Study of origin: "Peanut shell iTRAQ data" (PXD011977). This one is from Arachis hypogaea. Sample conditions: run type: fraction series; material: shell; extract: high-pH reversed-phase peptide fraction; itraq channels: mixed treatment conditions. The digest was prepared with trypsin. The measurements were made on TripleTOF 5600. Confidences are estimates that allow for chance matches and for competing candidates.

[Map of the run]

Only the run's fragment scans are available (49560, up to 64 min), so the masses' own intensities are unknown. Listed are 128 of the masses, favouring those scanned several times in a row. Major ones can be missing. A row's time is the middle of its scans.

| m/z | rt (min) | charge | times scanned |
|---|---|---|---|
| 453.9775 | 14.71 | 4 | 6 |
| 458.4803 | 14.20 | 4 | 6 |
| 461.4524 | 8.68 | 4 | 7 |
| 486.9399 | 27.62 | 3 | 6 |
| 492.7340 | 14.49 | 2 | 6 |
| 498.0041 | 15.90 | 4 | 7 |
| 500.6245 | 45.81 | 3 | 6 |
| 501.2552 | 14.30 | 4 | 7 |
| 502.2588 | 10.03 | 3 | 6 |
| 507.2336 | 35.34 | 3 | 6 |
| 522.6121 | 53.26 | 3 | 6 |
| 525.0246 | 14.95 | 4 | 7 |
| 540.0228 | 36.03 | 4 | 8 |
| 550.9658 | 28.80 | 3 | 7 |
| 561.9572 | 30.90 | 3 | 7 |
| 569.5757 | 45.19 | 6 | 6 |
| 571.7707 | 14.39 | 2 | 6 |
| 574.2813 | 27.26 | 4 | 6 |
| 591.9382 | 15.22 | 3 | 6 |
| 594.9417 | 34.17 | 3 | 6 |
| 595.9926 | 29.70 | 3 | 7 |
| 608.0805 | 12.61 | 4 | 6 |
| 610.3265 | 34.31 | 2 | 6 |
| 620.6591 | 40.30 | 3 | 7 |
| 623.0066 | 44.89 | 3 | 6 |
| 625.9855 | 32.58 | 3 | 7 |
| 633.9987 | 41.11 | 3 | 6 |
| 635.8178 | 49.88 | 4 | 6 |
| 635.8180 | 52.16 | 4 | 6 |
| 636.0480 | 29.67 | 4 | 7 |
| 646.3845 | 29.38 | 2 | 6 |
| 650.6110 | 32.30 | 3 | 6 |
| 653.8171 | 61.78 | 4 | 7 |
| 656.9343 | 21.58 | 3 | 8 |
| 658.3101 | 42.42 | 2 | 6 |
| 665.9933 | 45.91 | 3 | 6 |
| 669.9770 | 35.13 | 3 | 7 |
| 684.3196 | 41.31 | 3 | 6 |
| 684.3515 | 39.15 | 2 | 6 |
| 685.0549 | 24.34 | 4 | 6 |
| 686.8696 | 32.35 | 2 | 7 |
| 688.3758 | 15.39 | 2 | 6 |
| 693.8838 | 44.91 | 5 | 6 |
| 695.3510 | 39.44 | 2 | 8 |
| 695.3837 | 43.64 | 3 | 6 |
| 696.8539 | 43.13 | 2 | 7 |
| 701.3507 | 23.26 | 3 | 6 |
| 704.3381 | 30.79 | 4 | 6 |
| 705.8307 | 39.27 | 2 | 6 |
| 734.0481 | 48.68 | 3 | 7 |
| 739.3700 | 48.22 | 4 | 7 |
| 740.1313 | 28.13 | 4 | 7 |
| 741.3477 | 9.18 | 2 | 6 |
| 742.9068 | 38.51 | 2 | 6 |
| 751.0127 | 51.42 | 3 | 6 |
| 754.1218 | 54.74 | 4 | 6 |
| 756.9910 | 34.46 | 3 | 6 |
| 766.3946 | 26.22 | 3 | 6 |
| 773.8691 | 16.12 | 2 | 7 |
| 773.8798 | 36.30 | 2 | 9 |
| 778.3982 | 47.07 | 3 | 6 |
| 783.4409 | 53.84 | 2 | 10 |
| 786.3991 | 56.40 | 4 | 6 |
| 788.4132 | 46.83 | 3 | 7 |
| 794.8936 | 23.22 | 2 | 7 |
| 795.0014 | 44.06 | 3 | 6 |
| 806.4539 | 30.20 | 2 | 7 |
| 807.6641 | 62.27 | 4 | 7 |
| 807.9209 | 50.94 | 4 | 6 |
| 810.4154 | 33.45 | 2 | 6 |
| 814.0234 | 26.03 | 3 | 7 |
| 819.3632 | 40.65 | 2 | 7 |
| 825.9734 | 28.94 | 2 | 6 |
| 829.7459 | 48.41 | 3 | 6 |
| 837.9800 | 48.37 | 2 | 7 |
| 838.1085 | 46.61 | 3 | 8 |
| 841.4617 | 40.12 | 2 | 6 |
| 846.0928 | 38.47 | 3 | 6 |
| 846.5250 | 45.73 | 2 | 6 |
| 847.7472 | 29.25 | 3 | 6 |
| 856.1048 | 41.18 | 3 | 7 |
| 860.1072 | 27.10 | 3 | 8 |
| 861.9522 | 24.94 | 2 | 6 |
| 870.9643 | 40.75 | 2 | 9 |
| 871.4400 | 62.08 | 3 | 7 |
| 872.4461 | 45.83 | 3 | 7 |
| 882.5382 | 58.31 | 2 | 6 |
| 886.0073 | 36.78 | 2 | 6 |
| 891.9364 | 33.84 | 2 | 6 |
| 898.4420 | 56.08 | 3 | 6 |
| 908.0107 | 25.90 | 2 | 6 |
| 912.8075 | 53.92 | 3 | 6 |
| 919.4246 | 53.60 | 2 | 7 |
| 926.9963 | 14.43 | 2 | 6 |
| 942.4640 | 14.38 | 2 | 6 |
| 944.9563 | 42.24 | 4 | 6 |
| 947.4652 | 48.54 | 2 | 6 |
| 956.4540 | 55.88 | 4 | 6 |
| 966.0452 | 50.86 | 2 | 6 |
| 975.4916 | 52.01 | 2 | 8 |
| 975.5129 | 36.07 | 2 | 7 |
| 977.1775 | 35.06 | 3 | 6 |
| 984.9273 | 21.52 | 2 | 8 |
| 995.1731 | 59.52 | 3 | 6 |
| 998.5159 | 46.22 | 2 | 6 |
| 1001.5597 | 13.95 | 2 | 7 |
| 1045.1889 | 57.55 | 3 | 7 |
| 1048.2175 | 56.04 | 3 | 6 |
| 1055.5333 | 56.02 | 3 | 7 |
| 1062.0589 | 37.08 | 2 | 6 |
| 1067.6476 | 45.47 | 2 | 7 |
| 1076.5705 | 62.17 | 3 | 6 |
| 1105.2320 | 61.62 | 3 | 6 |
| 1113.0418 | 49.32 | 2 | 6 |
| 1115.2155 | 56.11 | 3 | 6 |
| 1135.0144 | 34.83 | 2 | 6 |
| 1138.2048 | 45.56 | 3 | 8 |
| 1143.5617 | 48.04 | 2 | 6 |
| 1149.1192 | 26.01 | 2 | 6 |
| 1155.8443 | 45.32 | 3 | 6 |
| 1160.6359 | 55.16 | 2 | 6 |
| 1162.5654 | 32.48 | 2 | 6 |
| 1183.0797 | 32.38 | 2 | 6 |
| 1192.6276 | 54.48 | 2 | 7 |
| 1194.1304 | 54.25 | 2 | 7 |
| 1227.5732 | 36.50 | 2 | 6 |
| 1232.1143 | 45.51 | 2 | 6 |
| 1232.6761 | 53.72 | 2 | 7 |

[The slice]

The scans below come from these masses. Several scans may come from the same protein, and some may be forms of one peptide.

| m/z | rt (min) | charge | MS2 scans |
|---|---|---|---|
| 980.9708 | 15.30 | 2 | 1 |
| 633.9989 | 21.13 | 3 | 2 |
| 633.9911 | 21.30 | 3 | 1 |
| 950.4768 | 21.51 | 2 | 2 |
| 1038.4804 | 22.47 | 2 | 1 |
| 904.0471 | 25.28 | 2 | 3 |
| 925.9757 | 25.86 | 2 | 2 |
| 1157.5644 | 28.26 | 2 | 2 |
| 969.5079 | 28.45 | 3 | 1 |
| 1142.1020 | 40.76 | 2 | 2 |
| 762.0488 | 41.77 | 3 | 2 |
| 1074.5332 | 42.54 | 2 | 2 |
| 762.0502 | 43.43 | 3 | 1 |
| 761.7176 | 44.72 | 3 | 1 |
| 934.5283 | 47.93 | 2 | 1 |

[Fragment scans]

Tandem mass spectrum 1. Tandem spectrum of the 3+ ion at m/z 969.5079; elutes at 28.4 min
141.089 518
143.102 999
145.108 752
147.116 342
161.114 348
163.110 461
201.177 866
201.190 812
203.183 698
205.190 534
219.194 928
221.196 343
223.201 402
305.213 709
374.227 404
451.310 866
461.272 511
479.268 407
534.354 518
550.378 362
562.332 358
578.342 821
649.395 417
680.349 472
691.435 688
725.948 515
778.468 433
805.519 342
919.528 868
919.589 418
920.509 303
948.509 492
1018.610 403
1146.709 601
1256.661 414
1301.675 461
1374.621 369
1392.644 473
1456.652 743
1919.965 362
Top hit: [iTRAQ8plex]-SSVLLDVK[iTRAQ8plex]PWDDETDM[Oxidation]K[iTRAQ8plex], very likely
From: Translation elongation factor EF1B beta/delta subunit guanine nucleotide exchange domain-containing protein (Ahy_B03g068326, A0A445A9D0)
Fragment ions:
intact tag: 305.213
y1+: 451.310
b2-H2O+: 461.272
b2+: 479.268
y2-CH4SO+: 534.354
b3+: 578.342
b4+: 691.435
b8++: 725.948
b6+: 919.528
b7+: 1018.610
y9-CH4SO+: 1392.644
y9+: 1456.652

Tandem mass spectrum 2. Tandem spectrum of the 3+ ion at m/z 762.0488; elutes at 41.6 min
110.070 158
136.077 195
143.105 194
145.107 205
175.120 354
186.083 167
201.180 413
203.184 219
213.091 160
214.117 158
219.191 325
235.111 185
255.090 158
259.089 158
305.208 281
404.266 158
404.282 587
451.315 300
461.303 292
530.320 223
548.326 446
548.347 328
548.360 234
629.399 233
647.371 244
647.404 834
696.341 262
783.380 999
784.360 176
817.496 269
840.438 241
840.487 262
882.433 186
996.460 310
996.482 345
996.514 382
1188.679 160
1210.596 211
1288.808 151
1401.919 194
Top hit: [iTRAQ8plex]-VGSVLGQEN[Deamidated]VNVSFMSVGR, toss-up / [iTRAQ8plex]-VGSVLGQENVNVSFMSVGR selected as M+1, long shot / [iTRAQ8plex]-VGSVLGQENVN[Deamidated]VSFMSVGR, long shot
From: D-3-phosphoglycerate dehydrogenase (Ahy_B09g099960, A0A444XV99)
Fragment ions under the best match:
y1+: 175.120
GQ internal: 186.083
VN internal: 214.117
SF internal: 235.111
intact tag: 305.208
b1+: 404.282
b2+: 461.303
b3-H2O+: 530.320
b3+: 548.326
b4-H2O+: 629.399
b4+: 647.404
y6+: 696.341
y7+: 783.380
b6+: 817.496
y8+: 882.433
y9+: 996.482
y11+: 1210.596

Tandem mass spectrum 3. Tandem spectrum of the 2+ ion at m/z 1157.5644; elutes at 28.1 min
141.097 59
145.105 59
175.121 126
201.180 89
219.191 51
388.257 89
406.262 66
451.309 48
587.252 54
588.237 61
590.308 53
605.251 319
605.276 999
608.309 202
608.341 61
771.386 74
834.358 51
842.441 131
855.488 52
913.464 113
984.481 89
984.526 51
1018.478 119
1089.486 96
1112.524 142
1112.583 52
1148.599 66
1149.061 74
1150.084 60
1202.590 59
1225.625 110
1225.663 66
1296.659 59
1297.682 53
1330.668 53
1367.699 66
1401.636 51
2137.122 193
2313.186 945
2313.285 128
Top hit: [iTRAQ8plex]-TSDYAAAQLAALNDPSMDR, near certain
From: PUM-HD domain-containing protein (Ahy_A08g039146, A0A445BVE3)
Fragment ions:
y1+: 175.121
b1+: 406.262
y5-H2O+: 587.252
y5-NH3+: 588.237
b3-H2O+: 590.308
y5+: 605.276
b3+: 608.309
b4+: 771.386
y7+: 834.358
b5+: 842.441
b6+: 913.464
b7+: 984.481
y9+: 1018.478
y10+: 1089.486
b8+: 1112.524
parent-H2O++: 1148.599
parent-NH3++: 1149.061
y11+: 1202.590
b9+: 1225.625
b10+: 1296.659
b10+ 13C: 1297.682
y12+: 1330.668
b11+: 1367.699
y13+: 1401.636

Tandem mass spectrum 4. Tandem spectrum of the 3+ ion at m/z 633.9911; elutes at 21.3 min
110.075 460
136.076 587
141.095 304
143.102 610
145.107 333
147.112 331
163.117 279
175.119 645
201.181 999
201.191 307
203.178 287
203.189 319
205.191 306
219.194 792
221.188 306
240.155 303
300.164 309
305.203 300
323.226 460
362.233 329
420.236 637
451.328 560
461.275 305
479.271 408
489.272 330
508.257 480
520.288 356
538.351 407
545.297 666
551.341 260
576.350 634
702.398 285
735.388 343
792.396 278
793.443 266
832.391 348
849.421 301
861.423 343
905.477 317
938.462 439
Top hit: [iTRAQ8plex]-SSVTGSDINNLAFDR, very likely
From: PUM-HD domain-containing protein (Ahy_A08g039146, A0A445BVE3)
Fragment ions:
y1+: 175.119
b2-H2O+: 461.275
b2+: 479.271
y4+: 508.257
y6+: 735.388
y7-NH3+: 832.391
y7+: 849.421
b7+: 938.462

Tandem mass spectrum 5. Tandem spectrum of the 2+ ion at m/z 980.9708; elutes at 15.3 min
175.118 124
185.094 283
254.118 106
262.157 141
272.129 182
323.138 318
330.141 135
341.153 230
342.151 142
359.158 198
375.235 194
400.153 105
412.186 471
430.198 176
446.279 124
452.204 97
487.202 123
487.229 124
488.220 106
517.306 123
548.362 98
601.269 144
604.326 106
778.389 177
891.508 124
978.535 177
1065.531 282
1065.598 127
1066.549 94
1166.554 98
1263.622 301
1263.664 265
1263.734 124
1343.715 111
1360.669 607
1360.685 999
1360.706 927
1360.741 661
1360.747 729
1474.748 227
Top hit: [Acetyl]-AASSAGNPPTSSLSSSAALSR, near certain
From: protein-tyrosine-phosphatase (Ahy_A09g041571, A0A445BD55)
Fragment ions:
y1+: 175.118
b2+: 185.094
b3-H2O+: 254.118
y2+: 262.157
b3+: 272.129
SAGN internal: 330.141
b4-H2O+: 341.153
b4+: 359.158
y3+: 375.235
b5-H2O+: 412.186
b5+: 430.198
y4+: 446.279
b6+: 487.202
y5+: 517.306
b7+: 601.269
y6+: 604.326
y8+: 778.389
y9+: 891.508
y10+: 978.535
y11+: 1065.531
y11+ 13C: 1066.549
b13-NH3+: 1166.554
y13+: 1263.664
y14-NH3+: 1343.715
y14+: 1360.706
y15+: 1474.748

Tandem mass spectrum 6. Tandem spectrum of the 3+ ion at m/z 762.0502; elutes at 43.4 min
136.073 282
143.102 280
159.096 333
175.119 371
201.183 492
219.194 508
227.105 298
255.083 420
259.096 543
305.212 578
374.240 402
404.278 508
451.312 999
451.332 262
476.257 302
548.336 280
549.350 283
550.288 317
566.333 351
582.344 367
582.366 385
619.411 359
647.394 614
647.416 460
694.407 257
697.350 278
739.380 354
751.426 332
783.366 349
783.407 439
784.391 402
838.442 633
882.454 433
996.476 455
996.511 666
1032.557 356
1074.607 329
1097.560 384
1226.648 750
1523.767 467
Top hit: [iTRAQ8plex]-VGSVLGQENVNVSFMSVGR selected as M+1, toss-up / [iTRAQ8plex]-VGSVLGQEN[Deamidated]VNVSFMSVGR, long shot / [iTRAQ8plex]-VGSVLGQENVN[Deamidated]VSFMSVGR, long shot
From: D-3-phosphoglycerate dehydrogenase (Ahy_B09g099960, A0A444XV99)
Fragment ions under the best match:
y1+: 175.119
intact tag: 305.212
b1+: 404.278
b3+: 548.336
a4+: 619.411
b4+: 647.394
y7+: 783.366
y8+: 882.454
y9+: 996.511
b8+: 1074.607
y14+: 1523.767

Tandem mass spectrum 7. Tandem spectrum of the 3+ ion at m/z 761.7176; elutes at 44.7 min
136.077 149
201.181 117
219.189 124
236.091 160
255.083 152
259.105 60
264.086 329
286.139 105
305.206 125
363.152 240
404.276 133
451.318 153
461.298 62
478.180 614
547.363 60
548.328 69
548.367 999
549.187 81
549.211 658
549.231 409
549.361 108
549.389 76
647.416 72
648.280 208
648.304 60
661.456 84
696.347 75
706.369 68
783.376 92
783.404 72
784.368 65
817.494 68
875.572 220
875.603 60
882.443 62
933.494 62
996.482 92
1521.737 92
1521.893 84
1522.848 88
Top hit: [iTRAQ8plex]-VGSVLGQENVNVSFMSVGR, very likely
From: D-3-phosphoglycerate dehydrogenase (Ahy_B09g099960, A0A444XV99)
Fragment ions:
intact tag: 305.206
b1+: 404.276
b2+: 461.298
b3+: 548.328
y6+: 696.347
y7+: 783.376
y7+ 13C: 784.368
b6+: 817.494
y8+: 882.443
y9+: 996.482

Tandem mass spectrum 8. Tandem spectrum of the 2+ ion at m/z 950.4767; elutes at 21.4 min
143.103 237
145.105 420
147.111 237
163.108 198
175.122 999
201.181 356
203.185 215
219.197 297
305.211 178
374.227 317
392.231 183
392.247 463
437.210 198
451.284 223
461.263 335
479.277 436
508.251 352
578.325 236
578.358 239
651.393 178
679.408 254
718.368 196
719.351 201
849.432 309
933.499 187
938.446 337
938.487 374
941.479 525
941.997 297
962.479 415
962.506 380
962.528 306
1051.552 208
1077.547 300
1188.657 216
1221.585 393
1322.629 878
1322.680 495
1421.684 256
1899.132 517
Same neutral mass as scan 4, in a different charge state and at about the same time. The peaks in common include scan 4's b2+, y1+, y4+ and y7+.
Top hit: [iTRAQ8plex]-SSVTGSDINNLAFDR, near certain
From: PUM-HD domain-containing protein (Ahy_A08g039146, A0A445BVE3)
Fragment ions:
y1+: 175.122
intact tag: 305.211
b1+: 392.247
y3+: 437.210
a2+: 451.284
b2-H2O+: 461.263
b2+: 479.277
y4+: 508.251
b3+: 578.358
a4+: 651.393
b4+: 679.408
y6-NH3+: 718.368
y7+: 849.432
b7+: 938.487
parent-H2O++: 941.479
parent-NH3++: 941.997
y8+: 962.506
b8+: 1051.552
y9+: 1077.547
y11+: 1221.585
y12+: 1322.629
y13+: 1421.684

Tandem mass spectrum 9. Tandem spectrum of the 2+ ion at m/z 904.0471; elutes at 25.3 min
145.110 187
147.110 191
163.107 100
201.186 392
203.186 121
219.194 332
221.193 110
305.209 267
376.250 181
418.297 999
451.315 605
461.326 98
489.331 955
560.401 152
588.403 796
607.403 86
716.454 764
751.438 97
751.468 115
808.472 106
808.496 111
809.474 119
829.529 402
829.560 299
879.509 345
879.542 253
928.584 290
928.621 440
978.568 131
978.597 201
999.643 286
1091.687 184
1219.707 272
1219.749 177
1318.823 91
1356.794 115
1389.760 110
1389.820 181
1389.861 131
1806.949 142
Top hit: [iTRAQ8plex]-LAVQLVAGGSGVK[iTRAQ8plex], near certain
From: D-3-phosphoglycerate dehydrogenase (Ahy_B09g099960, A0A444XV99)
Fragment ions:
intact tag: 305.209
b1+: 418.297
y1+: 451.315
a2+: 461.326
b2+: 489.331
a3+: 560.401
b3+: 588.403
y3+: 607.403
b4+: 716.454
y5+: 751.468
y6+: 808.472
b5+: 829.560
y7+: 879.509
b6+: 928.621
y8+: 978.597
b7+: 999.643
y9+: 1091.687
y10+: 1219.749
y11+: 1318.823
b12+: 1356.794
y12+: 1389.820

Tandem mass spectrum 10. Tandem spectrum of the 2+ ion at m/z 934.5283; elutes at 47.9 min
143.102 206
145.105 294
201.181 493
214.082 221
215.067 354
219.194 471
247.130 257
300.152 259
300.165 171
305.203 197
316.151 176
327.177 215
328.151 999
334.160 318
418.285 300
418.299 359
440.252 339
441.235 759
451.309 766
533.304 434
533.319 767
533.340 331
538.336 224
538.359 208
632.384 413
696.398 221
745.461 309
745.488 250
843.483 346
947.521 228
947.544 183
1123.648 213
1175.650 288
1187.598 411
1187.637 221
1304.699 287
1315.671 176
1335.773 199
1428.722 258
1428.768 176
Top hit: [iTRAQ8plex]-LDVLSDLDEIK[iTRAQ8plex], near certain
From: Adenylosuccinate synthetase, chloroplastic (PURA, A0A444ZJY2)
Fragment ions:
LSD internal: 316.151
b1+: 418.299
y1+: 451.309
b2+: 533.319
b3+: 632.384
b4+: 745.488
b6+: 947.544
y7+: 1123.648
b8+: 1175.650
b9+: 1304.699
y9+: 1335.773

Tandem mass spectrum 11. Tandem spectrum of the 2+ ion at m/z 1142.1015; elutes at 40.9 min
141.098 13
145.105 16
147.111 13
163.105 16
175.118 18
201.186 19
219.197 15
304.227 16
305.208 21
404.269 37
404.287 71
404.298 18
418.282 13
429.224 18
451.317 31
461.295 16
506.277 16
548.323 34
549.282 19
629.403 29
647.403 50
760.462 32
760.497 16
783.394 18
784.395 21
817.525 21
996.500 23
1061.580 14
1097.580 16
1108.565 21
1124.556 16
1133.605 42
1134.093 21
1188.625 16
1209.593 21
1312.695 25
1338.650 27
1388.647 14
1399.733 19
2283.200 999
Same neutral mass as scan 7, at another charge, but 4 min earlier. Recurring here: that scan's b1+, b2+, b3+, y7+ and y9+.
Top hit: [iTRAQ8plex]-VGSVLGQENVNVSFMSVGR, near certain
From: D-3-phosphoglycerate dehydrogenase (Ahy_B09g099960, A0A444XV99)
Fragment ions:
y1+: 175.118
intact tag: 305.208
b1+: 404.287
b2+: 461.295
b3+: 548.323
y5+: 549.282
b4-H2O+: 629.403
b4+: 647.403
b5+: 760.497
y7+: 783.394
b6+: 817.525
y9+: 996.500
parent-NH3++: 1133.605
parent-NH3++ 13C: 1134.093
b9+: 1188.625
y11+: 1209.593
y12+: 1338.650
parent+: 2283.200

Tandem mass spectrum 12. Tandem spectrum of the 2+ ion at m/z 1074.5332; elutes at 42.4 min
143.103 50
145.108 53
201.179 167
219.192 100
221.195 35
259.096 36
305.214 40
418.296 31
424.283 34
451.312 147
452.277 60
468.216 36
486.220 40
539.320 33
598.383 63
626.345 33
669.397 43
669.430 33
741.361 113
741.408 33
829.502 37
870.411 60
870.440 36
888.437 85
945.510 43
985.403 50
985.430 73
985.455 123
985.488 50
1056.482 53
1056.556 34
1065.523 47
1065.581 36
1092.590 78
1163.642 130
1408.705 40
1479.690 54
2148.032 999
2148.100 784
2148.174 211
Top hit: [iTRAQ8plex]-FSSDEN[Deamidated]AFFEAFK[iTRAQ8plex], near certain
From: Peroxidase (Ahy_B04g069825, A0A444ZDN9)
Fragment ions:
intact tag: 305.214
a1+: 424.283
y1+: 451.312
b1+: 452.277
b2+: 539.320
y2+: 598.383
b3+: 626.345
y3+: 669.430
b4+: 741.361
b5+: 870.411
y5+: 945.510
b6+: 985.430
b7+: 1056.482
parent-H2O++: 1065.523
y6+: 1092.590
y7+: 1163.642
b10+: 1479.690

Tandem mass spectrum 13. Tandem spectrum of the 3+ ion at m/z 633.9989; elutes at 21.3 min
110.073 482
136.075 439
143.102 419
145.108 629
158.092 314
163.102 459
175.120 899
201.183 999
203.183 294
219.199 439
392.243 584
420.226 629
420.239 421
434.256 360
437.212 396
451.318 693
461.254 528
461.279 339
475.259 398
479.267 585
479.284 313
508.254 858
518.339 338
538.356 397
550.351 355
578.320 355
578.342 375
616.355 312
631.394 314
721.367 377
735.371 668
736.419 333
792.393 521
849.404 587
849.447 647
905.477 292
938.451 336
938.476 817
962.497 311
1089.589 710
Same precursor as scan 4 and at about the same time. Recurring here: scan 4's b7+, y1+, y4+, y6+ and y7+.
Top hit: [iTRAQ8plex]-SSVTGSDINNLAFDR, near certain
From: PUM-HD domain-containing protein (Ahy_A08g039146, A0A445BVE3)
Fragment ions:
y1-NH3+: 158.092
y1+: 175.120
b1+: 392.243
y3+: 437.212
b2-H2O+: 461.254
b2+: 479.284
y4+: 508.254
a3+: 550.351
b3+: 578.342
y6+: 735.371
b5+: 736.419
y7+: 849.404
b7+: 938.476
y8+: 962.497

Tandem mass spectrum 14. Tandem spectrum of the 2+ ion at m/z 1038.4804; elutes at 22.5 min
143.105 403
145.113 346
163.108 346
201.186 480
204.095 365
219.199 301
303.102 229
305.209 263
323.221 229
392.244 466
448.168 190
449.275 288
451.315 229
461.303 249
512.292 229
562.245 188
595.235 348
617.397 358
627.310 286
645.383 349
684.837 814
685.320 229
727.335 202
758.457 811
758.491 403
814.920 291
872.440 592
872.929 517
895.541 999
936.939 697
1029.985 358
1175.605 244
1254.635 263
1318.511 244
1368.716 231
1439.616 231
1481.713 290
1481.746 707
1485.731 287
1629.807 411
Top hit: [iTRAQ8plex]-SGPVLHQDDDIFDEGQ, near certain
From: Uncharacterized protein (Ahy_B03g066267, A0A445A3N5)
Fragment ions:
y2+: 204.095
intact tag: 305.209
b1+: 392.244
y4+: 448.168
b2+: 449.275
y5+: 595.235
a4+: 617.397
b9++: 627.310
b4+: 645.383
b10++: 684.837
b5+: 758.457
b12++: 814.920
b13++: 872.440
b13++ 13C: 872.929
b6+: 895.541
b14++: 936.939
parent-NH3++: 1029.985
y11+: 1318.511
b10+: 1368.716
b11+: 1481.746

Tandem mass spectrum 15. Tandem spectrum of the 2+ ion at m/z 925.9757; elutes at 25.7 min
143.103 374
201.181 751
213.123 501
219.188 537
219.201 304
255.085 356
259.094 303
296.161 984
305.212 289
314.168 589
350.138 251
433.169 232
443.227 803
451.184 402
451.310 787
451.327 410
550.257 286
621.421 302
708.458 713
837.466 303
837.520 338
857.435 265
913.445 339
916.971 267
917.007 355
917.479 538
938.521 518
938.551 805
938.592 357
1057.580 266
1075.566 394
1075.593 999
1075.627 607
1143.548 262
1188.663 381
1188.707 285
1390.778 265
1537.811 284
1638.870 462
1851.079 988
Top hit: [Acetyl]-AVTFSDLHTESGLK[iTRAQ8plex], near certain
From: Translation elongation factor EF1B beta/delta subunit guanine nucleotide exchange domain-containing protein (Ahy_B03g068326, A0A445A9D0)
Fragment ions:
b2+: 213.123
b3-H2O+: 296.161
intact tag: 305.212
b3+: 314.168
FSD internal: 350.138
b4-H2O+: 443.227
TFSD internal: 451.184
y1+: 451.327
y3+: 621.421
y4+: 708.458
y5+: 837.520
b8+: 913.445
parent-H2O++: 916.971
parent-NH3++: 917.479
y6+: 938.551
y7-H2O+: 1057.580
y7+: 1075.593
b10+: 1143.548
y8+: 1188.707
y10+: 1390.778
y11+: 1537.811
y12+: 1638.870

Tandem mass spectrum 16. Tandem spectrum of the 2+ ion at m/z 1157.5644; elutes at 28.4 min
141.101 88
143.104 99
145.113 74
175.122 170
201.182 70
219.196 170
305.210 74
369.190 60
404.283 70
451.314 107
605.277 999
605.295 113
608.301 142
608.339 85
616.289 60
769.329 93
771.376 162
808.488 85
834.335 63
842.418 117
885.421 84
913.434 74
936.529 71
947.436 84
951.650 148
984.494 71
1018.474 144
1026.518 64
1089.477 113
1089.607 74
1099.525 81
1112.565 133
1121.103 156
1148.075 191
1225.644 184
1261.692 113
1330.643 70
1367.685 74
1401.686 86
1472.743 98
The same precursor as scan 3 and at about the same time. Shared peaks include scan 3's b7+, b9+, b11+, y1+, y5+, y9+, y10+ and y12+.
Top hit: [iTRAQ8plex]-TSDYAAAQLAALNDPSMDR, near certain
From: PUM-HD domain-containing protein (Ahy_A08g039146, A0A445BVE3)
Fragment ions:
y1+: 175.122
intact tag: 305.210
y5+: 605.277
b3+: 608.301
b4+: 771.376
y7+: 834.335
b5+: 842.418
b6+: 913.434
y8+: 947.436
b7+: 984.494
y9+: 1018.474
y10+: 1089.477
b8+: 1112.565
b9+: 1225.644
y12+: 1330.643
b11+: 1367.685
y13+: 1401.686
y14+: 1472.743

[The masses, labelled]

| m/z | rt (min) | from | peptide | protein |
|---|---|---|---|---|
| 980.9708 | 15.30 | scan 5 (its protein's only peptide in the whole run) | [Acetyl]-AASSAGNPPTSSLSSSAALSR | protein-tyrosine-phosphatase (A0A445BD55) (rests on one peptide) |
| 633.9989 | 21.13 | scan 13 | [iTRAQ8plex]-SSVTGSDINNLAFDR | PUM-HD domain-containing protein (A0A445BVE3) |
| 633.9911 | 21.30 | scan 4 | [iTRAQ8plex]-SSVTGSDINNLAFDR | PUM-HD domain-containing protein (A0A445BVE3) |
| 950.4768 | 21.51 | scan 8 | [iTRAQ8plex]-SSVTGSDINNLAFDR | PUM-HD domain-containing protein (A0A445BVE3) |
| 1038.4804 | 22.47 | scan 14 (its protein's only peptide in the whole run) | [iTRAQ8plex]-SGPVLHQDDDIFDEGQ | Uncharacterized protein (A0A445A3N5) (rests on one peptide) |
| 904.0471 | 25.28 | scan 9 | [iTRAQ8plex]-LAVQLVAGGSGVK[iTRAQ8plex] | D-3-phosphoglycerate dehydrogenase (A0A444XV99) |
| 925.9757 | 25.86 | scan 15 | [Acetyl]-AVTFSDLHTESGLK[iTRAQ8plex] | Translation elongation factor EF1B beta/delta subunit guanine nucleotide exchange domain-containing protein (A0A445A9D0) |
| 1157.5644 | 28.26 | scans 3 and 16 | [iTRAQ8plex]-TSDYAAAQLAALNDPSMDR | PUM-HD domain-containing protein (A0A445BVE3) |
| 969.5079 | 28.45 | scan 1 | [iTRAQ8plex]-SSVLLDVK[iTRAQ8plex]PWDDETDM[Oxidation]K[iTRAQ8plex] | Translation elongation factor EF1B beta/delta subunit guanine nucleotide exchange domain-containing protein (A0A445A9D0) |
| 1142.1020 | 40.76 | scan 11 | [iTRAQ8plex]-VGSVLGQENVNVSFMSVGR | D-3-phosphoglycerate dehydrogenase (A0A444XV99) |
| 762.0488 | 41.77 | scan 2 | [iTRAQ8plex]-VGSVLGQEN[Deamidated]VNVSFMSVGR (modification uncertain) | D-3-phosphoglycerate dehydrogenase (A0A444XV99) |
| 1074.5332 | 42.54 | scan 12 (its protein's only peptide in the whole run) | [iTRAQ8plex]-FSSDEN[Deamidated]AFFEAFK[iTRAQ8plex] | Peroxidase (A0A444ZDN9) (rests on one peptide) |
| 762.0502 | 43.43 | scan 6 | [iTRAQ8plex]-VGSVLGQENVNVSFMSVGR selected as M+1 (modification uncertain) | D-3-phosphoglycerate dehydrogenase (A0A444XV99) |
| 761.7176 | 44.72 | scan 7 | [iTRAQ8plex]-VGSVLGQENVNVSFMSVGR | D-3-phosphoglycerate dehydrogenase (A0A444XV99) |
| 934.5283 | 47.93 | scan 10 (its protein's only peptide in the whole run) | [iTRAQ8plex]-LDVLSDLDEIK[iTRAQ8plex] | PURA (rests on one peptide) |

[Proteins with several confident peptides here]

- Scans 1 and 15: 2 peptides of Translation elongation factor EF1B beta/delta subunit guanine nucleotide exchange domain-containing protein (Ahy_B03g068326, A0A445A9D0). These scans cover residues 2-15 and 134-150 of its 222 residues.
- Scans 2, 6, 7, 9 and 11: 2 peptides of D-3-phosphoglycerate dehydrogenase (Ahy_B09g099960, A0A444XV99). These scans cover residues 394-406 and 542-560 of its 599 residues.
- Scans 3, 4, 8, 13 and 16: 2 peptides of PUM-HD domain-containing protein (Ahy_A08g039146, A0A445BVE3). These scans cover residues 422-436 and 574-592 of its 1078 residues.